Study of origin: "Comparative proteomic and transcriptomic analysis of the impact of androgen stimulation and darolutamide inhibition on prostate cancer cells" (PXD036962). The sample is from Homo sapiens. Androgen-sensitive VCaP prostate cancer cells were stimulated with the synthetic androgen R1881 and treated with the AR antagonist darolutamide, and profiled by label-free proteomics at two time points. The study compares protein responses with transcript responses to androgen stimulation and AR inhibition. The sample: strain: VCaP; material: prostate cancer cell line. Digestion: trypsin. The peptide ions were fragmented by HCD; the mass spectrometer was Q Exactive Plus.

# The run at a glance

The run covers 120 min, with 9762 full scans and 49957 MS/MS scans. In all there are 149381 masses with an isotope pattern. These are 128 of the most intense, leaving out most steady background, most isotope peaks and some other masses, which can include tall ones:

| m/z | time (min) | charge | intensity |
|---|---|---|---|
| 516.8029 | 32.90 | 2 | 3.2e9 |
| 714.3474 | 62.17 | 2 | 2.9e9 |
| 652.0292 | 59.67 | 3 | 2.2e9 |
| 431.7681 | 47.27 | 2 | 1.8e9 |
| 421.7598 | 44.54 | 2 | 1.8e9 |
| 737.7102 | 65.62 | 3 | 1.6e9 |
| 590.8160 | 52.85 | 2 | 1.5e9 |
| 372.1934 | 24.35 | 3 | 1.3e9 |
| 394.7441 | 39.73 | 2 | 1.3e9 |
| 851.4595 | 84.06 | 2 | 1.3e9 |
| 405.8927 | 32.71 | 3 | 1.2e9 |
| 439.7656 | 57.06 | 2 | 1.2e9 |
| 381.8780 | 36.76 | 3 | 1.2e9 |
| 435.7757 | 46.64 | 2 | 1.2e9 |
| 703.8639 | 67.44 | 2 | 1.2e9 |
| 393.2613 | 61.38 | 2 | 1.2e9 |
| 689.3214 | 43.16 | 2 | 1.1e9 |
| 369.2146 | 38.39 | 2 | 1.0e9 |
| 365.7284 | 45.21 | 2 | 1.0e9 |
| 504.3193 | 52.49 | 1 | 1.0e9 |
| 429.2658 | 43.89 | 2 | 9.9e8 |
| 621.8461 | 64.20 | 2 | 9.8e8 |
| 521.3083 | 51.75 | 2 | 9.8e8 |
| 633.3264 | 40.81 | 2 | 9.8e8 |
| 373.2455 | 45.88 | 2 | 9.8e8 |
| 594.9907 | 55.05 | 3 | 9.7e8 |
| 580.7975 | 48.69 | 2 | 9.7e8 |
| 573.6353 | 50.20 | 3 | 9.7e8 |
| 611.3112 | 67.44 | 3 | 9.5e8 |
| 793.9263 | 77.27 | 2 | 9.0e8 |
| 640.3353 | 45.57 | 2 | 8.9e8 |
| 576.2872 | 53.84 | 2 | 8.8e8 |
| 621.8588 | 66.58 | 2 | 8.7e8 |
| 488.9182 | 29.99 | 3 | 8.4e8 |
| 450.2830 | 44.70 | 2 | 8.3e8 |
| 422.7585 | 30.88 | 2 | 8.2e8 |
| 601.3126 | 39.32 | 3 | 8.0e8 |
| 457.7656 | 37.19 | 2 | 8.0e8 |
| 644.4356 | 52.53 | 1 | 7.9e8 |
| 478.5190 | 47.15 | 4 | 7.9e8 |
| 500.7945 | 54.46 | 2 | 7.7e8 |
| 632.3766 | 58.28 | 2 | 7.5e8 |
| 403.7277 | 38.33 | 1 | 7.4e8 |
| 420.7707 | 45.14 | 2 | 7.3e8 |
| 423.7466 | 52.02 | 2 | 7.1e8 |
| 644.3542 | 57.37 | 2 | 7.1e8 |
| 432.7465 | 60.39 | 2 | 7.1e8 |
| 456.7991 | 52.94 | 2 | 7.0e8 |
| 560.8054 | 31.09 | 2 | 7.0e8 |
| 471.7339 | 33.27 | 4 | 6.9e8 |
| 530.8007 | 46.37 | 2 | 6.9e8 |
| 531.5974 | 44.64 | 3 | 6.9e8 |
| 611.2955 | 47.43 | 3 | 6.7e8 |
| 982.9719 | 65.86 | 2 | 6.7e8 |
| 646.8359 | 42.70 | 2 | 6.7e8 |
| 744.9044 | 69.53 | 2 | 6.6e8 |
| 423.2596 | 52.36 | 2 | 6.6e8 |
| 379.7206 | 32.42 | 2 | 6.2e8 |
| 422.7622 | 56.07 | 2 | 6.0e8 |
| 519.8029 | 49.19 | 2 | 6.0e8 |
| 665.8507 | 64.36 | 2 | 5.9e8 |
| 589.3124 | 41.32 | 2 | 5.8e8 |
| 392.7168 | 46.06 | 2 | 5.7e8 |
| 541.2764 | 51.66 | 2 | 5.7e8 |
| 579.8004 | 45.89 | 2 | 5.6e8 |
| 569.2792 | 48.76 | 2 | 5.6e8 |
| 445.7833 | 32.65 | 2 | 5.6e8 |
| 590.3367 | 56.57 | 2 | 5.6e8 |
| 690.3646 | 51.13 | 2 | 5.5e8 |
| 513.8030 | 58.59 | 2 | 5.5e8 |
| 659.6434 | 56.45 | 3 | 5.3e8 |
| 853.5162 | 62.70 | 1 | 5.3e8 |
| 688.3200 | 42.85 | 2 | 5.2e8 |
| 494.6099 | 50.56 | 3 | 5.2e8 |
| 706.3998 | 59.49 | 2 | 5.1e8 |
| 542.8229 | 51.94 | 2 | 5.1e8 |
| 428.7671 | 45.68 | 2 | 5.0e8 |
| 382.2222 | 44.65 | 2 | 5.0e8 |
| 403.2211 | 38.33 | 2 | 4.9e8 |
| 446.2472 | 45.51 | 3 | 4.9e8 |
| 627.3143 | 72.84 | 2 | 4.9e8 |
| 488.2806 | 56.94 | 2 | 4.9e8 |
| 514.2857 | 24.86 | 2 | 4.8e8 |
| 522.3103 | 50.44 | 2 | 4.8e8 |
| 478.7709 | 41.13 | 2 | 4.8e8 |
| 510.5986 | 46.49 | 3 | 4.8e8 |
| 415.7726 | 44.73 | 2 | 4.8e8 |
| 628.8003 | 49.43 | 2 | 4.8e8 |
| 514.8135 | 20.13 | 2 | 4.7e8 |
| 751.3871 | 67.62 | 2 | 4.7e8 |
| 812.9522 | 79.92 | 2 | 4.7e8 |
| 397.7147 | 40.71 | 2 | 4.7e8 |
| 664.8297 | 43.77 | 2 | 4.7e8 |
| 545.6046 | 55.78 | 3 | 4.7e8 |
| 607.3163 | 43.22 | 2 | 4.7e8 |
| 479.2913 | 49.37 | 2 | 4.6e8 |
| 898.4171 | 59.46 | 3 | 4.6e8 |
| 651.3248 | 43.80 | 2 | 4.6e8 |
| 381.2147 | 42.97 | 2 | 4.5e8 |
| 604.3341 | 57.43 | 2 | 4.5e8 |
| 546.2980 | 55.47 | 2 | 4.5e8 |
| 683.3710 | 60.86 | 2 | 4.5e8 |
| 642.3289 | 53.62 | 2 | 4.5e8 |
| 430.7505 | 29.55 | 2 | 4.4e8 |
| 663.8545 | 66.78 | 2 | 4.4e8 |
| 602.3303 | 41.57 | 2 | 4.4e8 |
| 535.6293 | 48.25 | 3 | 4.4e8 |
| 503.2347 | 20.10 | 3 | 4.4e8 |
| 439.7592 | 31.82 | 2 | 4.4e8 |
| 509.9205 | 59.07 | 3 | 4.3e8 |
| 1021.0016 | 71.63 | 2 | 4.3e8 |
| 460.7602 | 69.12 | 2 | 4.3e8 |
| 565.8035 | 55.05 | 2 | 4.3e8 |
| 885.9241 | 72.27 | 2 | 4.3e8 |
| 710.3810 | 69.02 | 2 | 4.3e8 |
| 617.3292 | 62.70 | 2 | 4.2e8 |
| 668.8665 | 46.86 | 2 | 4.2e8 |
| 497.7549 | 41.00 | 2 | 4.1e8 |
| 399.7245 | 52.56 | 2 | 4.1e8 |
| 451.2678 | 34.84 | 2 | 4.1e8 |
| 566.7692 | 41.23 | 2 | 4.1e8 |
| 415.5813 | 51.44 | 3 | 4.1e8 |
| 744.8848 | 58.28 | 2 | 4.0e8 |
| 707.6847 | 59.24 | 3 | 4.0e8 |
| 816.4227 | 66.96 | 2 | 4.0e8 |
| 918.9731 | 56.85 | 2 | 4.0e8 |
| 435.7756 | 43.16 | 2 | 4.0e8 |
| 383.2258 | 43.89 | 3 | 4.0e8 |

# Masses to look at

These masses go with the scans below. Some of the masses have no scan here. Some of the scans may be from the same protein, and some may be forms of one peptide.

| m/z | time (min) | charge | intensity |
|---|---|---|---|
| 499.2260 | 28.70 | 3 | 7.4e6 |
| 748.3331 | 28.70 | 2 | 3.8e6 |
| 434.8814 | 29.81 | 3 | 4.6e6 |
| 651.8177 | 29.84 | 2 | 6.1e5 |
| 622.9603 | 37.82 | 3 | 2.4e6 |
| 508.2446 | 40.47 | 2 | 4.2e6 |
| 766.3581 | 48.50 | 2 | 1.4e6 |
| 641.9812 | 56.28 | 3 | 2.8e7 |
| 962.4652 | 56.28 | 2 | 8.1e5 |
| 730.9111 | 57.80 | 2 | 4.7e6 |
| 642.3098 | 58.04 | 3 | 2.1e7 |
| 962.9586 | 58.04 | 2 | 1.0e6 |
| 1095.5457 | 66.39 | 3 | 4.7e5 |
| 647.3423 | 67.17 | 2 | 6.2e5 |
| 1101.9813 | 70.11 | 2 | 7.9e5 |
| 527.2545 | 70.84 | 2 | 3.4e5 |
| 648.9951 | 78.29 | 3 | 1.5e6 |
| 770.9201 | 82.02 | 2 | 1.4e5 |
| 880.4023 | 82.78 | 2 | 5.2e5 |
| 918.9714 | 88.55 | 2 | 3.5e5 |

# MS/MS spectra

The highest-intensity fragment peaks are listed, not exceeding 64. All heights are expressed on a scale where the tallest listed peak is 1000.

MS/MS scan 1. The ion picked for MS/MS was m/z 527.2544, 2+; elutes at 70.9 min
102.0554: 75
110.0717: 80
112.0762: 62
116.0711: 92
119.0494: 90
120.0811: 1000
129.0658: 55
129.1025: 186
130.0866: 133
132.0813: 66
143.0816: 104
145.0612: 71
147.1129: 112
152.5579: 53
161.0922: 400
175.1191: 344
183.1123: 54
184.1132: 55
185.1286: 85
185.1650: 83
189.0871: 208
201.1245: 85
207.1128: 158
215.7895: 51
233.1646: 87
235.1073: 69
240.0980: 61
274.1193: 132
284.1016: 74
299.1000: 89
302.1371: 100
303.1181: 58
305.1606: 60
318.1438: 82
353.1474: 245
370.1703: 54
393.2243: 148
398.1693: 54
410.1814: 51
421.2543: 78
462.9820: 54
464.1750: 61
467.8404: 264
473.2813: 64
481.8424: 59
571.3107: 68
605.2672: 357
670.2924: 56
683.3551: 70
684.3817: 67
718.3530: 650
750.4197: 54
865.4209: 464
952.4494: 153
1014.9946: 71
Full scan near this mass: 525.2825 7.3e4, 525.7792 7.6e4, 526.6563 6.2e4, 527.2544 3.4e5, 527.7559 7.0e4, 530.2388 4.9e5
What it could be: {"TSFLD(-18.01)DAFR": 0.45, "TSFLDD(-18.01)AFR": 0.45}
These differ only in where the modification sits.
Source protein: Cytoplasmic dynein 1 heavy chain 1 (DYNC1H1, Q14204)
Peak labels (top candidate):
120.0811,F immonium
718.3530,y6
865.4209,y7
161.0922,a2
605.2672,y5
175.1191,y1
189.0871,b2
207.1128,int SF-CO
952.4494,y8
393.2243,y3
318.1438,b3-H2O
235.1073,int SF
305.1606,y2-NH3

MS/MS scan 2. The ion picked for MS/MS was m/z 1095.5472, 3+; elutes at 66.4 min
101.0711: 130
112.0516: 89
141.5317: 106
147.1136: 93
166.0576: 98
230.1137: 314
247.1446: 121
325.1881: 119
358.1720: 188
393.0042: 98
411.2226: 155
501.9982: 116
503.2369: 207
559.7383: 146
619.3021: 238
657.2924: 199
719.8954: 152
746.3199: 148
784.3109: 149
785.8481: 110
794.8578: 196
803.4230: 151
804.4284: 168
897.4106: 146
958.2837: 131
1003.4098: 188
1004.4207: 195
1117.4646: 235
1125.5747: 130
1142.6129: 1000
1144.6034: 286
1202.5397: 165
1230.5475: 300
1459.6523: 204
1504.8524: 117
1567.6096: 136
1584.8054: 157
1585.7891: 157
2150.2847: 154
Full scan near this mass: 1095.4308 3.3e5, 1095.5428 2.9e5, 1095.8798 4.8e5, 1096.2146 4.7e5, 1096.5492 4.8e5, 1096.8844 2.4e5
What it could be: {"(+27.99)-HTHVQDGEAGGITQQIGATNVPLEAINEQTK": 0.40}
Source protein: Eukaryotic translation initiation factor 5B (EIF5B, O60841), if the peptide is right
Peak labels:
1142.6129,y10
230.1137,int TQ
1230.5475,b12
619.3021,y5
1117.4646,b11
503.2369,b4
1459.6523,b14
657.2924,b13-H2O++
1004.4207,b9 13C
358.1720,int TQQ
1003.4098,b9
1584.8054,y15
411.2226,int PLEA
803.4230,y7
746.3199,b6
101.0711,Q immonium
1125.5747,y10-NH3
785.8481,b15-NH3++
147.1136,y1

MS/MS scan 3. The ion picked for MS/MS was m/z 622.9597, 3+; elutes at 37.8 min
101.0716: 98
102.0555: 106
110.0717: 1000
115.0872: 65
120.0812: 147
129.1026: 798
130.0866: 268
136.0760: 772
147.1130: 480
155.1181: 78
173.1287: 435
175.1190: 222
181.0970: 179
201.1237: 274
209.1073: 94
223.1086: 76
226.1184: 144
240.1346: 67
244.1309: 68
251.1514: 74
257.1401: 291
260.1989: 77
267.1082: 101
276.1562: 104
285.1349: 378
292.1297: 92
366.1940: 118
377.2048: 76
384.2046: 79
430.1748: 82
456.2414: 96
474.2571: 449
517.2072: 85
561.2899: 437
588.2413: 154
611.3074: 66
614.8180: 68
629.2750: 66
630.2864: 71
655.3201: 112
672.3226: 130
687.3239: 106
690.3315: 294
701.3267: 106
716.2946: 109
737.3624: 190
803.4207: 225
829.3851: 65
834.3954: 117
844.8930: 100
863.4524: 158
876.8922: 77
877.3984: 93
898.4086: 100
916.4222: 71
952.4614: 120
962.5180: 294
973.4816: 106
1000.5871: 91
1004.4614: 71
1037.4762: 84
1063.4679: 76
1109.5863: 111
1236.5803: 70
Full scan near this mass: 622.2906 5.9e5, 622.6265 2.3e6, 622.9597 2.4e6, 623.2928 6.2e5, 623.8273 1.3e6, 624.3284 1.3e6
What it could be: {"LSYEHAQSM(+15.99)IESPTEK as its M+1 isotope": 0.99}
Source protein: DIS3-like exonuclease 2 (DIS3L2, Q8IYB7)
Peak labels:
110.0717,H immonium
129.1026,y1-H2O
136.0760,Y immonium
147.1130,y1
474.2571,y4
561.2899,y5
173.1287,a2
690.3315,y6
201.1237,b2
130.0866,y1-NH3
803.4207,y7
672.3226,y6-H2O
655.3201,y12-CH4SO++
701.3267,b6
973.4816,y9-CH4SO
687.3239,y12++
102.0555,E immonium
276.1562,y2
267.1082,int EH
898.4086,b8-H2O
844.8930,y15-CH4SO++
101.0716,Q immonium
456.2414,y4-H2O
877.3984,y15++ 13C
517.2072,int SYEH
1037.4762,y9
430.1748,int YEH
876.8922,y15++
377.2048,y3
916.4222,b8
630.2864,b5
1236.5803,y11
829.3851,b7

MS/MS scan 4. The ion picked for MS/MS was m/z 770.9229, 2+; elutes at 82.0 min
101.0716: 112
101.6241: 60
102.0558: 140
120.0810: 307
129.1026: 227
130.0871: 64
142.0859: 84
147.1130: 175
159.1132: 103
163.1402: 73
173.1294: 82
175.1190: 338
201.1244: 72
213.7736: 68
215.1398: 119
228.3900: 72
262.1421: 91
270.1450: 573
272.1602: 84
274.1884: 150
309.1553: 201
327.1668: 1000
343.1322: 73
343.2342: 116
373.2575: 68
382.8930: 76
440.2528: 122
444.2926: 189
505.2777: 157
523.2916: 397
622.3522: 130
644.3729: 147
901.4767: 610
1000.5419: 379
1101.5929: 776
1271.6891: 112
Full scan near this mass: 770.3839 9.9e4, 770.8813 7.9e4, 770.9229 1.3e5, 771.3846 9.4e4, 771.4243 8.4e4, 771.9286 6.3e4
What it could be: {"(+27.99)-IQGLTVEQAEAVVR": 0.90}
Source protein: Cytoplasmic dynein 1 heavy chain 1 (DYNC1H1, Q14204)
Peak labels:
327.1668,b3
1101.5929,y10
901.4767,y8
270.1450,b2
523.2916,b5-H2O
1000.5419,y9
175.1190,y1
309.1553,b3-H2O
444.2926,y4
274.1884,y2
644.3729,y6
102.0558,E immonium
622.3522,b6-H2O
440.2528,b4
215.1398,int LT
1271.6891,y12
101.0716,Q immonium
142.0859,b1
272.1602,int GLT
173.1294,int TV-CO
201.1244,int TV
373.2575,y3

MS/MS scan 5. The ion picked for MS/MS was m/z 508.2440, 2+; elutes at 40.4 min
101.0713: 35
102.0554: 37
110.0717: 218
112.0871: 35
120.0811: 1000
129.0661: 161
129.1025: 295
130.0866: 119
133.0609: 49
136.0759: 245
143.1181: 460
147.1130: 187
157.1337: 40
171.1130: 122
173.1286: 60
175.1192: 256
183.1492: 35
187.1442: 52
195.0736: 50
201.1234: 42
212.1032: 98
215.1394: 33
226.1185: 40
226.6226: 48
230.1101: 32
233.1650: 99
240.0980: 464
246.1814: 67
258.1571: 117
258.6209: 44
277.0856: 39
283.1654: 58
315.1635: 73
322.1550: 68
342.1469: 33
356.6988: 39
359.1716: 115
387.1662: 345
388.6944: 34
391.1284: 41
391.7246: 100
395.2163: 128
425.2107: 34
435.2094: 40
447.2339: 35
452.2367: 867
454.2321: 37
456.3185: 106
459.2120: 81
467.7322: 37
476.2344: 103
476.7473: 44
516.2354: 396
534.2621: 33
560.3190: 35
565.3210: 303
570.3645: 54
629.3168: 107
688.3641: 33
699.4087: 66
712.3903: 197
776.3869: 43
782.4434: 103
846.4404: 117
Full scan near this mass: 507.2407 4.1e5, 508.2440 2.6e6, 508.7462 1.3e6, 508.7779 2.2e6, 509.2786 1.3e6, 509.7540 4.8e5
What it could be: {"(-17.03)-QQFLGHM(+15.99)R": 0.99}
Source protein: Aspartyl/asparaginyl beta-hydroxylase (ASPH, Q12797)
Peak labels:
120.0811,F immonium
452.2367,y4-CH4SO
240.0980,b2
516.2354,y4
387.1662,b3
565.3210,y5-CH4SO
175.1192,y1
110.0717,H immonium
712.3903,y6-CH4SO
395.2163,y3-CH4SO
258.1571,y2-CH4SO
359.1716,a3
629.3168,y5
212.1032,a2
459.2120,y3
315.1635,y5++
322.1550,y2
283.1654,y5-CH4SO++
226.6226,y4-CH4SO++
258.6209,y4++
776.3869,y6
356.6988,y6-CH4SO++
101.0713,Q immonium
112.0871,R-NH3 immonium
388.6944,y6++

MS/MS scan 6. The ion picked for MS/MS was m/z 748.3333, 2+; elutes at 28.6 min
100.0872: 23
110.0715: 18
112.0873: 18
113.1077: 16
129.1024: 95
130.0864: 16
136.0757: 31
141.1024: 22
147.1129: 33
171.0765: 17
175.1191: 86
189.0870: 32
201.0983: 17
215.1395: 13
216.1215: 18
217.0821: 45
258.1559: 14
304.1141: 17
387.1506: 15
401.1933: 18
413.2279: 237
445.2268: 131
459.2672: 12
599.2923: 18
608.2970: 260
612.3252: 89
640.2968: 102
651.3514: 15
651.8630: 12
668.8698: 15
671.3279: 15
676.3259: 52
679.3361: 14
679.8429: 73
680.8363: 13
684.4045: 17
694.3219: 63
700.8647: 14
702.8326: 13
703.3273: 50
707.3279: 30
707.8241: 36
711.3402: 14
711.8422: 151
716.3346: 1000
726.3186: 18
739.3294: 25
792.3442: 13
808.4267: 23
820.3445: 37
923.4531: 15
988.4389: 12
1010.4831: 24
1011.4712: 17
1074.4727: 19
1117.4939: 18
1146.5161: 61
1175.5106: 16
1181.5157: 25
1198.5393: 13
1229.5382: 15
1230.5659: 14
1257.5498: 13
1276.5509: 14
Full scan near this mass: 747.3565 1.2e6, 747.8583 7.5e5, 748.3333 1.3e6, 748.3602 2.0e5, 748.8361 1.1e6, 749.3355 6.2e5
What it could be: {"TDSTSDGRPAWM(+15.99)R": 0.98}
Source protein: Cytoplasmic dynein 1 heavy chain 1 (DYNC1H1, Q14204)
Peak labels:
716.3346,precursor-CH4SO++
608.2970,y11-CH4SO++
413.2279,y7-CH4SO++
445.2268,y7++
640.2968,y11++
612.3252,y5-CH4SO
175.1191,y1
676.3259,y5
217.0821,b2
820.3445,b8
189.0870,a2
739.3294,precursor-H2O++
1074.4727,y9-NH3
112.0873,R-NH3 immonium
304.1141,b3
387.1506,b4-H2O
258.1559,y2-CH4SO
1257.5498,b12-CH4SO
792.3442,a8
988.4389,b10

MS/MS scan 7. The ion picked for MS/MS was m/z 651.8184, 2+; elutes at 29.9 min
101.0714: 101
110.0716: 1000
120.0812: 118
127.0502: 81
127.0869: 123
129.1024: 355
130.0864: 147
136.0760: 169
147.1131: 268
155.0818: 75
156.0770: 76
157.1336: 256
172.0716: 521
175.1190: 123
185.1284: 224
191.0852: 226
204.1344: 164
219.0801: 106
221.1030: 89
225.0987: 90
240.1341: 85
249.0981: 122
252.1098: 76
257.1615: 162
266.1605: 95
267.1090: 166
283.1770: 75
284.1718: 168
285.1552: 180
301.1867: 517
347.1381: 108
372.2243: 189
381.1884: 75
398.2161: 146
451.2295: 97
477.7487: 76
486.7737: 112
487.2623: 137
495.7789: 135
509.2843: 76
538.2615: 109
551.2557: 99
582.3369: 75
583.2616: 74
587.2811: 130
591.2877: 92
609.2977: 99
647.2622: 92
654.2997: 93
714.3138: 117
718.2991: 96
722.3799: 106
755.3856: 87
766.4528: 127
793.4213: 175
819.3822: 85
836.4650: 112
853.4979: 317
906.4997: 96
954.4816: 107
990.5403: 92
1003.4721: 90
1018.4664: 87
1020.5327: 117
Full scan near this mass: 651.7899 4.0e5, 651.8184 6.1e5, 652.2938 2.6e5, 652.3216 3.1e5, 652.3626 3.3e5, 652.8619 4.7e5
What it could be: {"GNIAQM(+15.99)YHAPGK": 0.99}
Source protein: Periodic tryptophan protein 2 homolog (PWP2, Q15269)
Peak labels:
110.0716,H immonium
172.0716,b2
301.1867,y3
129.1024,y1-H2O
147.1131,y1
372.2243,y4
285.1552,b3
136.0760,Y immonium
204.1344,y2
257.1615,a3
130.0864,y1-NH3
347.1381,int AQM(+15.99)
954.4816,y9-CH4SO
101.0714,Q immonium
755.3856,y7-CH4SO
819.3822,y7
509.2843,y5
283.1770,y3-H2O
Probable co-eluting peptide: ALEHSALAINHK, charge 2, m/z 652.36; its peaks: b2 185.1284, y2 284.1718, y3 398.2161, b4 451.2295, b5 538.2615, y5 582.3369, b6 609.2977, b7 722.3799, y7 766.4528, b8 793.4213, b9 906.4997

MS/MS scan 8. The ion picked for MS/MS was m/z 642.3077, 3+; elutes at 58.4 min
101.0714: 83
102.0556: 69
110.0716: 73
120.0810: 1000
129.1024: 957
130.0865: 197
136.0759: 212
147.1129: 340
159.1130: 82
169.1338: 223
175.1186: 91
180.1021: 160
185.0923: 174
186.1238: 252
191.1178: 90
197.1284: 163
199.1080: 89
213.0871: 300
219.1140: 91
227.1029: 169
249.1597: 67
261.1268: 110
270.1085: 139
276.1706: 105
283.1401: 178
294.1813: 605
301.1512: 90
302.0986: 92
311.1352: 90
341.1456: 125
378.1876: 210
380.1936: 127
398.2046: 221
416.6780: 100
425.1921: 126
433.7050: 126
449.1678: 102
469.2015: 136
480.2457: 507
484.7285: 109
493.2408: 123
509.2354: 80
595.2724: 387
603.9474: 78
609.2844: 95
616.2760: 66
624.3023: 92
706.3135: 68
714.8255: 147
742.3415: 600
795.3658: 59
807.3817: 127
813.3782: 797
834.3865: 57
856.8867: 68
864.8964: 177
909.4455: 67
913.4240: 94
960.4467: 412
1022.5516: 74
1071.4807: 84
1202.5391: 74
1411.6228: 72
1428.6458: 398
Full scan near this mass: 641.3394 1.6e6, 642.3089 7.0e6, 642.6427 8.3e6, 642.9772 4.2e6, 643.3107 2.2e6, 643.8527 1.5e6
What it could be: {"VPDGKPENQFAFN(+0.98)GEFK": 0.99}
Source protein: Inorganic pyrophosphatase 2, mitochondrial (PPA2, Q9H2U2)
Peak labels:
120.0810,F immonium
129.1024,y1-H2O
813.3782,y7
294.1813,y2
742.3415,y6
480.2457,y4
960.4467,y8
1428.6458,y12
595.2724,y5
147.1129,y1
213.0871,int PD
186.1238,int GK
169.1338,a2
398.2046,int PDGK
130.0865,y1-NH3
864.8964,y15++
185.0923,int PD-CO
227.1029,int PE
197.1284,b2
714.8255,y12++
270.1085,int PDG
469.2015,int PENQ
807.3817,y14++
341.1456,int PEN
276.1706,y2-H2O
449.1678,int FN(+0.98)GE
609.2844,y16+++
913.4240,y16++
302.0986,int N(+0.98)GE
624.3023,int PDGKPE
219.1140,int FA
191.1178,int FA-CO
301.1512,int DGK
199.1080,int PE-CO
1071.4807,y9-NH3
101.0714,Q immonium
1202.5391,y10
1411.6228,y12-NH3
102.0556,E immonium
706.3135,y12-NH3++
616.2760,int PENQF
795.3658,y7-H2O

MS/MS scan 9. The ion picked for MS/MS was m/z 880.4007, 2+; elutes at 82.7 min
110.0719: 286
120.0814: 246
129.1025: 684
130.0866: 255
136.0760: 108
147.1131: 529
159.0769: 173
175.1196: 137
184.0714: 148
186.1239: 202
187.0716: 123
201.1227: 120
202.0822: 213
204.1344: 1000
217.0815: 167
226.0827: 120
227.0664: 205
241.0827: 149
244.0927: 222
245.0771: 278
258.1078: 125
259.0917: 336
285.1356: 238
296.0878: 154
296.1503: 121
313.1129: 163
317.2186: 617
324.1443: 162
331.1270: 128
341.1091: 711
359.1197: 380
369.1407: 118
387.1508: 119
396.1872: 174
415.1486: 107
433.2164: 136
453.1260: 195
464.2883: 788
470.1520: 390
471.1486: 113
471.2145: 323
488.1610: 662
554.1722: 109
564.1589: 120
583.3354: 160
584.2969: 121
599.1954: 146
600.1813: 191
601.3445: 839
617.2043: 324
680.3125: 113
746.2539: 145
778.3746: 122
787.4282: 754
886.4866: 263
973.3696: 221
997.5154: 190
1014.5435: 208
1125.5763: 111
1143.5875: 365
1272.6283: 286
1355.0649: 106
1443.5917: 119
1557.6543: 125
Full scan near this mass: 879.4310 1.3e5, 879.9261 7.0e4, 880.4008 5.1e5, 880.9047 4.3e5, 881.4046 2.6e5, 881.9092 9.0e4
What it could be: {"(+27.99)-ESNEEEQVWHFLGK": 0.90}
Source protein: Inorganic pyrophosphatase 2, mitochondrial (PPA2, Q9H2U2)
Peak labels:
204.1344,y2
601.3445,y5
464.2883,y4
787.4282,y6
341.1091,b3-H2O
129.1025,y1-H2O
488.1610,b4
317.2186,y3
147.1131,y1
470.1520,b4-H2O
359.1197,b3
1143.5875,y9
259.0917,int EE
617.2043,b5
471.2145,int WHF
110.0719,H immonium
1272.6283,y10
245.0771,b2
886.4866,y7
130.0866,y1-NH3
120.0814,F immonium
285.1356,int HF
244.0927,int NE
973.3696,b8
202.0822,int SN
1014.5435,y8
227.0664,b2-H2O
186.1239,y2-H2O
600.1813,b5-NH3
997.5154,y8-NH3
217.0815,a2
324.1443,int WH
241.0827,int EE-H2O
184.0714,int SN-H2O
599.1954,b5-H2O
746.2539,b6
331.1270,a3
258.1078,int EQ
296.1503,int WH-CO
584.2969,int WHFL
226.0827,int NE-H2O
387.1508,int EEQ
1443.5917,b11
369.1407,int EEQ-H2O
1125.5763,y9-H2O

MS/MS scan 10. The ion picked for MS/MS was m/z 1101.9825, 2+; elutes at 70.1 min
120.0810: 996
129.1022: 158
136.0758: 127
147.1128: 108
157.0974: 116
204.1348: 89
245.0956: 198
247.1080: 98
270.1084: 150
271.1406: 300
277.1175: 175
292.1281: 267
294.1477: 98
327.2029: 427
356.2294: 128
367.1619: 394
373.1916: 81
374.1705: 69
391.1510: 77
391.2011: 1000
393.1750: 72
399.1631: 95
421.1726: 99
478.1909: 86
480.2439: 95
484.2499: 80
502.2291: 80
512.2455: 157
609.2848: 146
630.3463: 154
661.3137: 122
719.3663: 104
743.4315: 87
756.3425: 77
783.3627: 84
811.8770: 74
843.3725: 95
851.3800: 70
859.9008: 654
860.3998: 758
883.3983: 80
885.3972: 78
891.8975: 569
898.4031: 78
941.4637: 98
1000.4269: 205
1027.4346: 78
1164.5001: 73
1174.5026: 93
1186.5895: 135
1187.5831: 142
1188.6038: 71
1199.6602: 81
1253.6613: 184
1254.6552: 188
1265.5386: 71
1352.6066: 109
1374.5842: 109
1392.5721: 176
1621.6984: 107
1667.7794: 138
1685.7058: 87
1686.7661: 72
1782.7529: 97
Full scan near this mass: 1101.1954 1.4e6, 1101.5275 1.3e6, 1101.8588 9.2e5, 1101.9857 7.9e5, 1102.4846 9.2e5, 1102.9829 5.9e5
What it could be: {"SGFEPPGDIEFEDYTQPM(+15.99)K": 0.99}
Source protein: Formin-binding protein 1 (FNBP1, Q96RU3)
Peak labels:
391.2011,y3
120.0810,F immonium
860.3998,y15-CH4SO++ 13C
859.9008,y15-CH4SO++
891.8975,y15++
327.2029,y3-CH4SO
367.1619,int PPGD
292.1281,b3
277.1175,y2-NH3
129.1022,y1-H2O
270.1084,int PGD
609.2848,int PPGDIE
136.0758,Y immonium
147.1128,y1
719.3663,y6-CH4SO
421.1726,b4
294.1477,y2
480.2439,int PPGDI
843.3725,y14++
1174.5026,y9
1685.7058,y14
783.3627,y6
373.1916,y3-H2O
502.2291,y4-NH3
883.3983,y15-NH3++
898.4031,y7
1027.4346,y8
393.1750,a4
374.1705,y3-NH3
Probable co-eluting peptide: SSSHLPANSQDVQGYITNQSPESIVEEAQGK, charge 3, m/z 1100.86; its peaks: y2 204.1348, b4 399.1631, b5 512.2455, y6 661.3137, y11 1186.5895

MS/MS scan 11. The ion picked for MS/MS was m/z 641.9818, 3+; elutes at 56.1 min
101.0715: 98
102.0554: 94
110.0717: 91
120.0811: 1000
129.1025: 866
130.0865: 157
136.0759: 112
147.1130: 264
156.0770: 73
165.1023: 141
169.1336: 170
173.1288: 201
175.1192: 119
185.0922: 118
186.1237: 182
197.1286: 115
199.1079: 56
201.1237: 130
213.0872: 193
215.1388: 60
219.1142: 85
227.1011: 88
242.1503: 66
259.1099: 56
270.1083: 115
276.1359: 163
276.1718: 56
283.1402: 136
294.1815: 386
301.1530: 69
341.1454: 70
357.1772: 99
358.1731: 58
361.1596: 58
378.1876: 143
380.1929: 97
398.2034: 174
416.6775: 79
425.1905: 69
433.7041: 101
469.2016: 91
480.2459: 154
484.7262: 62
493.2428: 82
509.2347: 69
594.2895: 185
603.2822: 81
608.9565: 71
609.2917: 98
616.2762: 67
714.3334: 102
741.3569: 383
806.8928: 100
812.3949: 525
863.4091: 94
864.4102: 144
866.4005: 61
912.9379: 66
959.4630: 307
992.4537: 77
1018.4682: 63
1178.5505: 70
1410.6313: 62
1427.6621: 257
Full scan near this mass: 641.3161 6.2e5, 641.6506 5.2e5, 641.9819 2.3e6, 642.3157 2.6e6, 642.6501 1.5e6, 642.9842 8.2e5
Against scan 8, the neutral mass is about 0.98 Da lighter. Recurring here: that scan's b2, y1, y2 and y4. Moved by the same mass: scan 8's y5 to 594.2895, y6 to 741.3569, y7 to 812.3949, y8 to 959.4630, y12 to 1427.6621.
What it could be: {"VPDGKPENQFAFNGEFK": 0.99}
Source protein: Inorganic pyrophosphatase 2, mitochondrial (PPA2, Q9H2U2)
Peak labels:
120.0811,F immonium
129.1025,y1-H2O
812.3949,y7
294.1815,y2
741.3569,y6
959.4630,y8
147.1130,y1
1427.6621,y12
213.0872,int PD
594.2895,y5
186.1237,int GK
398.2034,int PDGK
169.1336,a2
276.1359,int QF
130.0865,y1-NH3
480.2459,y4
864.4102,y15++
185.0922,int PD-CO
197.1286,b2
270.1083,int PDG
714.3334,y12++
806.8928,y14++
101.0715,Q immonium
609.2917,y16+++ 13C
102.0554,E immonium
469.2016,int PENQ
227.1011,int PE
219.1142,int FA
608.9565,y16+++
341.1454,int PEN
301.1530,int DGK
616.2762,int PENQF
912.9379,y16++
1410.6313,y12-NH3
199.1079,int PE-CO
276.1718,y2-H2O

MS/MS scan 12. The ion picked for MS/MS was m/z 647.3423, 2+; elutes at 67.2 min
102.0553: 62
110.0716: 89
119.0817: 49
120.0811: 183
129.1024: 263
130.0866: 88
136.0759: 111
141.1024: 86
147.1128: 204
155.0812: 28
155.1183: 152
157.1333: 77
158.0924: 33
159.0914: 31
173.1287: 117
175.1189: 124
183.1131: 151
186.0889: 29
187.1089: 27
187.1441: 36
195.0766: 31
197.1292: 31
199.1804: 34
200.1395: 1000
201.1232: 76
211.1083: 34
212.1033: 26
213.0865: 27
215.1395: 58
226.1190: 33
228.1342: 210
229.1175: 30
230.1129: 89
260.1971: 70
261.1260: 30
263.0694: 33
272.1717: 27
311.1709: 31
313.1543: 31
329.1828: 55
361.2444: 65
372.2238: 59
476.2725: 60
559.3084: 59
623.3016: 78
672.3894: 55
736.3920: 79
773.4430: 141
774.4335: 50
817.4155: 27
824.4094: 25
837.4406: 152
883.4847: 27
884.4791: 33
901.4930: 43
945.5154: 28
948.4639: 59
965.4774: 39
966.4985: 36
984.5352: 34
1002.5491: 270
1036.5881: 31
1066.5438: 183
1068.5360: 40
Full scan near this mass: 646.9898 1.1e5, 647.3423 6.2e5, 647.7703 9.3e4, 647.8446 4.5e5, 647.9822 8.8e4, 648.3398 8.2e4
What it could be: {"NITQTLM(+15.99)DTLK": 0.99}
Source protein: Rab3 GTPase-activating protein non-catalytic subunit (RAB3GAP2, Q9H2M9)
Peak labels:
200.1395,a2
1002.5491,y9-CH4SO
129.1024,y1-H2O
228.1342,b2
147.1128,y1
1066.5438,y9
837.4406,y7
773.4430,y7-CH4SO
230.1129,int TQ
130.0866,y1-NH3
736.3920,y6
623.3016,y5
260.1971,y2
361.2444,y3
476.2725,y4
559.3084,y5-CH4SO
948.4639,y8-NH3
215.1395,int IT
329.1828,b3
672.3894,y6-CH4SO
901.4930,y8-CH4SO
187.1441,int IT-CO
211.1083,b2-NH3
263.0694,int M(+15.99)D
311.1709,b3-H2O
197.1292,int IT-H2O
261.1260,int LM(+15.99)
212.1033,int TQ-H2O

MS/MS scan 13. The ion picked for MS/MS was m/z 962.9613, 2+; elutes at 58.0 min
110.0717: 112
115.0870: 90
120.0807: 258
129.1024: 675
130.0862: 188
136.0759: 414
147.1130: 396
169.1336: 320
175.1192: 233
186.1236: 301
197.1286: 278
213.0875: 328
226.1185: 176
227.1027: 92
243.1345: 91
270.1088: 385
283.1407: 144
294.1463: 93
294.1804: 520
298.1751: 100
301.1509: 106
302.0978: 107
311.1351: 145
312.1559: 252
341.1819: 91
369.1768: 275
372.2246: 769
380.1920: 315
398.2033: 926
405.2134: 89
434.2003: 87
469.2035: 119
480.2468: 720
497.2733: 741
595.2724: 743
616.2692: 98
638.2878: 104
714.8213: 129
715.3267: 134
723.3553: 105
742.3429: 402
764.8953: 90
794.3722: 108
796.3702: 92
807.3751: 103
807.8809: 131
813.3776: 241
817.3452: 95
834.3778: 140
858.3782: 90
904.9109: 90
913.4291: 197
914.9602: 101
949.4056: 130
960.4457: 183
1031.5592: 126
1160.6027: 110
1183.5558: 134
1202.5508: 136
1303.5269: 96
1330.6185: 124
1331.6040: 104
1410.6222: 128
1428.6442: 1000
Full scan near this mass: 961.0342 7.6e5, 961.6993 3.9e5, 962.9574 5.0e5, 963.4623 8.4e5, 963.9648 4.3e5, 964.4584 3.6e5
The same neutral mass as scan 8, in a different charge state and at about the same time. Shared peaks include that scan's y6, y7, y8, y10, y12, y12++, y14++ and y16++.
What it could be: {"VPDGKPENQFAFN(+0.98)GEFK": 0.99}
Source protein: Inorganic pyrophosphatase 2, mitochondrial (PPA2, Q9H2U2)
Peak labels:
1428.6442,y12
398.2033,int PDGK
595.2724,y5
497.2733,b5
480.2468,y4
129.1024,y1-H2O
294.1804,y2
742.3429,y6
147.1130,y1
270.1088,int PDG
213.0875,int PD
169.1336,a2
186.1236,int GK
197.1286,b2
369.1768,b4
120.0807,F immonium
312.1559,b3
813.3776,y7
913.4291,y16++
130.0862,y1-NH3
960.4457,y8
1202.5508,y10
1183.5558,b11
715.3267,y12++ 13C
807.8809,y14++ 13C
714.8213,y12++
1410.6222,y12-H2O
469.2035,int PENQ
302.0978,int N(+0.98)GE
301.1509,int DGK
723.3553,b7
1331.6040,y11
807.3751,y14++
616.2692,int PENQF
294.1463,b3-H2O
227.1027,int PE
341.1819,a4
904.9109,y16-NH3++
405.2134,y3-H2O

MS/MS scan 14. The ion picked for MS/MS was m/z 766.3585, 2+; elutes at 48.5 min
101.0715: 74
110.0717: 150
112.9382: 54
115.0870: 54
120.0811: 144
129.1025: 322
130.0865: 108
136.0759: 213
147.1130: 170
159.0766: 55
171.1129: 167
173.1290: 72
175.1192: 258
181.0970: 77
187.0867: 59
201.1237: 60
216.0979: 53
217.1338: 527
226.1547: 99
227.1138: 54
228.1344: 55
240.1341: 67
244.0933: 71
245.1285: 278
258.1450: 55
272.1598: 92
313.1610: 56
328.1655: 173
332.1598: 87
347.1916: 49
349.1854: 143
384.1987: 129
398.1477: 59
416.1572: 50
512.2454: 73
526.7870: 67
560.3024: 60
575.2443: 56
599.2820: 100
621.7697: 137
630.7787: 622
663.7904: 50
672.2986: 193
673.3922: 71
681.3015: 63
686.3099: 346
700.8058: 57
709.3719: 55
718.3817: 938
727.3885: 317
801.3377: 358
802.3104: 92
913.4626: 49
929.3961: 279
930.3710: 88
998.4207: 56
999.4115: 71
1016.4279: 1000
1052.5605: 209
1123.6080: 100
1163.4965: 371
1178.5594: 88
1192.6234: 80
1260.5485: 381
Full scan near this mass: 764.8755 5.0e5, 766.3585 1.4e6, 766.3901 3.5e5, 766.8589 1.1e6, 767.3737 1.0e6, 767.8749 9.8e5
What it could be: {"LGTPFSQDSSYSSR": 0.99}
Source protein: Histone-lysine N-methyltransferase SETD1B (SETD1B, Q9UPS6)
Peak labels:
1016.4279,y9
630.7787,y11++
217.1338,int PF-CO
1260.5485,y11
1163.4965,y10
801.3377,y7
686.3099,y6
929.3961,y8
245.1285,int PF
175.1192,y1
136.0759,Y immonium
672.2986,y12-H2O++
171.1129,b2
120.0811,F immonium
349.1854,y3
621.7697,y11-H2O++
599.2820,y5
272.1598,b3
332.1598,y3-NH3
101.0715,Q immonium
512.2454,y4
244.0933,int QD
681.3015,y12++
700.8058,y13-H2O++
998.4207,y9-H2O
575.2443,int PFSQD
159.0766,int GT
216.0979,int SQ

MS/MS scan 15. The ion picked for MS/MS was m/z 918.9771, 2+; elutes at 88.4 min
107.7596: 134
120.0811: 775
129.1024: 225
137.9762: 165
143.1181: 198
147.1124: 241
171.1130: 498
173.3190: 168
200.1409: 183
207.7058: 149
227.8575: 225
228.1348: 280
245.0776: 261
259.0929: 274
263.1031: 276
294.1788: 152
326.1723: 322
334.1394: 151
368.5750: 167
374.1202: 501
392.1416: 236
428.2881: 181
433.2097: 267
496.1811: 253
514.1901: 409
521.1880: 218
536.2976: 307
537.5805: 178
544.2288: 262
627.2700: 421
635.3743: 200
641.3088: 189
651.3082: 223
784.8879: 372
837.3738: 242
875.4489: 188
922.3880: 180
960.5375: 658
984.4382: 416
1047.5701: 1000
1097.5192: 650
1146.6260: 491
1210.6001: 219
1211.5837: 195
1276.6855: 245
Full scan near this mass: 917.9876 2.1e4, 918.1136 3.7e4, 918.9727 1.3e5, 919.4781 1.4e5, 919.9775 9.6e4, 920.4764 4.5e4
What it could be: {"VAFDEEVSPEVVEIFK": 0.90}
Source protein: Myotubularin-related protein 13 (SBF2, Q86WG5)
Peak labels:
1047.5701,y9
120.0811,F immonium
960.5375,y8
374.1202,int DEE
171.1130,b2
1146.6260,y10
326.1723,int PEV
536.2976,y4
433.2097,b4
147.1124,y1
392.1416,int FDE
129.1024,y1-H2O
521.1880,int FDEE
635.3743,y5
143.1181,a2
294.1788,y2
334.1394,int AFD

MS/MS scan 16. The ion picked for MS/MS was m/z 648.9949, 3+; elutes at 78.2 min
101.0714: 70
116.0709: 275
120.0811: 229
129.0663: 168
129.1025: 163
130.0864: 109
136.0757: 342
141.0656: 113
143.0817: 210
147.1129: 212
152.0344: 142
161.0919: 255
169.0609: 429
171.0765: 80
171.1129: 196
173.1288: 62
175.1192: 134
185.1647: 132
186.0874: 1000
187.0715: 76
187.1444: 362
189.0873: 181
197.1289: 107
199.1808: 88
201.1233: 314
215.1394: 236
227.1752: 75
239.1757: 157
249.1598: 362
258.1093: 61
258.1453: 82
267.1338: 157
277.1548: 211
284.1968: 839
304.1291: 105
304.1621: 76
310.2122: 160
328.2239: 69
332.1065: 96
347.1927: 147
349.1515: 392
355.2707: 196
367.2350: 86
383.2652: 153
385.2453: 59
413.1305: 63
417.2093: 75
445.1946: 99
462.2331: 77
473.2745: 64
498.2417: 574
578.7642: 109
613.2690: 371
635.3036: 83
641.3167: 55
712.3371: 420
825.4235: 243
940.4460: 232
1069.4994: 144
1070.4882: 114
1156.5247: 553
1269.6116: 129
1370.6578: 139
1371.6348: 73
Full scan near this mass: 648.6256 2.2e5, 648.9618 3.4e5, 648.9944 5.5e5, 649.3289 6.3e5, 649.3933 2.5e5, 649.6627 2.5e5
What it could be: {"GQYILTLSEDIVDGHER": 0.99}
Source protein: Histone acetyltransferase KAT5 (KAT5, Q92993)
Peak labels:
186.0874,b2
498.2417,y4
1156.5247,y10
169.0609,b2-NH3
712.3371,y6
349.1515,b3
613.2690,y5
187.1444,int LT-CO
249.1598,int YI-CO
136.0757,Y immonium
201.1233,int LS
825.4235,y7
215.1394,int LT
940.4460,y8
277.1548,int YI
310.2122,int ILT-H2O
1069.4994,y9
1370.6578,y12
175.1192,y1
1269.6116,y11
578.7642,y10++
197.1289,int LT-H2O
445.1946,int LSED
332.1065,int SED
199.1808,int IL-CO
635.3036,y11++
462.2331,b4
304.1621,y2
227.1752,int IL
101.0714,Q immonium
328.2239,int ILT
173.1288,int LS-CO

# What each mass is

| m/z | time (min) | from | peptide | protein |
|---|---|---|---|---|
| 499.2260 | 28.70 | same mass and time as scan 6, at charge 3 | TDSTSDGRPAWM(+15.99)R | DYNC1H1 |
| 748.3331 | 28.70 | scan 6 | TDSTSDGRPAWM(+15.99)R | DYNC1H1 |
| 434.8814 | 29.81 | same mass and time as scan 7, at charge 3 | GNIAQM(+15.99)YHAPGK | PWP2 |
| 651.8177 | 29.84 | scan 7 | GNIAQM(+15.99)YHAPGK | PWP2 |
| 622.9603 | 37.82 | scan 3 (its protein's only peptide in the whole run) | LSYEHAQSM(+15.99)IESPTEK as its M+1 isotope | DIS3L2 (rests on one peptide) |
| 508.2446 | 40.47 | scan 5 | (-17.03)-QQFLGHM(+15.99)R | ASPH |
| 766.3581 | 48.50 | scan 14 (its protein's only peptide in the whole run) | LGTPFSQDSSYSSR | SETD1B (rests on one peptide) |
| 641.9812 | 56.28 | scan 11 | VPDGKPENQFAFNGEFK | PPA2 |
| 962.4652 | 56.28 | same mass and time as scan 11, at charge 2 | VPDGKPENQFAFNGEFK | PPA2 |
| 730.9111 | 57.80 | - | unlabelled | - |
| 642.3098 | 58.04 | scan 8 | VPDGKPENQFAFN(+0.98)GEFK | PPA2 |
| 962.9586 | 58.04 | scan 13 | VPDGKPENQFAFN(+0.98)GEFK | PPA2 |
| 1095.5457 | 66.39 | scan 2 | (+27.99)-HTHVQDGEAGGITQQIGATNVPLEAINEQTK (only a guess) | EIF5B, if the peptide is right |
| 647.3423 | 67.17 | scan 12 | NITQTLM(+15.99)DTLK | RAB3GAP2 |
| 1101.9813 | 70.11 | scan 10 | SGFEPPGDIEFEDYTQPM(+15.99)K | FNBP1 |
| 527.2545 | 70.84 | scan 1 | TSFLD(-18.01)DAFR (site uncertain) | DYNC1H1 |
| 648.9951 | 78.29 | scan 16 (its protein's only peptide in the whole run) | GQYILTLSEDIVDGHER | KAT5 (rests on one peptide) |
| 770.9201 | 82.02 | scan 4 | (+27.99)-IQGLTVEQAEAVVR | DYNC1H1 |
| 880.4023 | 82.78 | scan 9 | (+27.99)-ESNEEEQVWHFLGK | PPA2 |
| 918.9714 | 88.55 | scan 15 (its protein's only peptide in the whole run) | VAFDEEVSPEVVEIFK | SBF2 (rests on one peptide) |

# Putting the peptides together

- Scans 1, 4 and 6: 3 peptides of Cytoplasmic dynein 1 heavy chain 1 (DYNC1H1, Q14204). These scans cover residues 3612-3620, 3924-3937 and 4366-4378 of its 4646 residues.
- Scans 8, 9, 11 and 13: 2 peptides of Inorganic pyrophosphatase 2, mitochondrial (PPA2, Q9H2U2). These scans cover residues 243-259 and 321-334 of its 334 residues.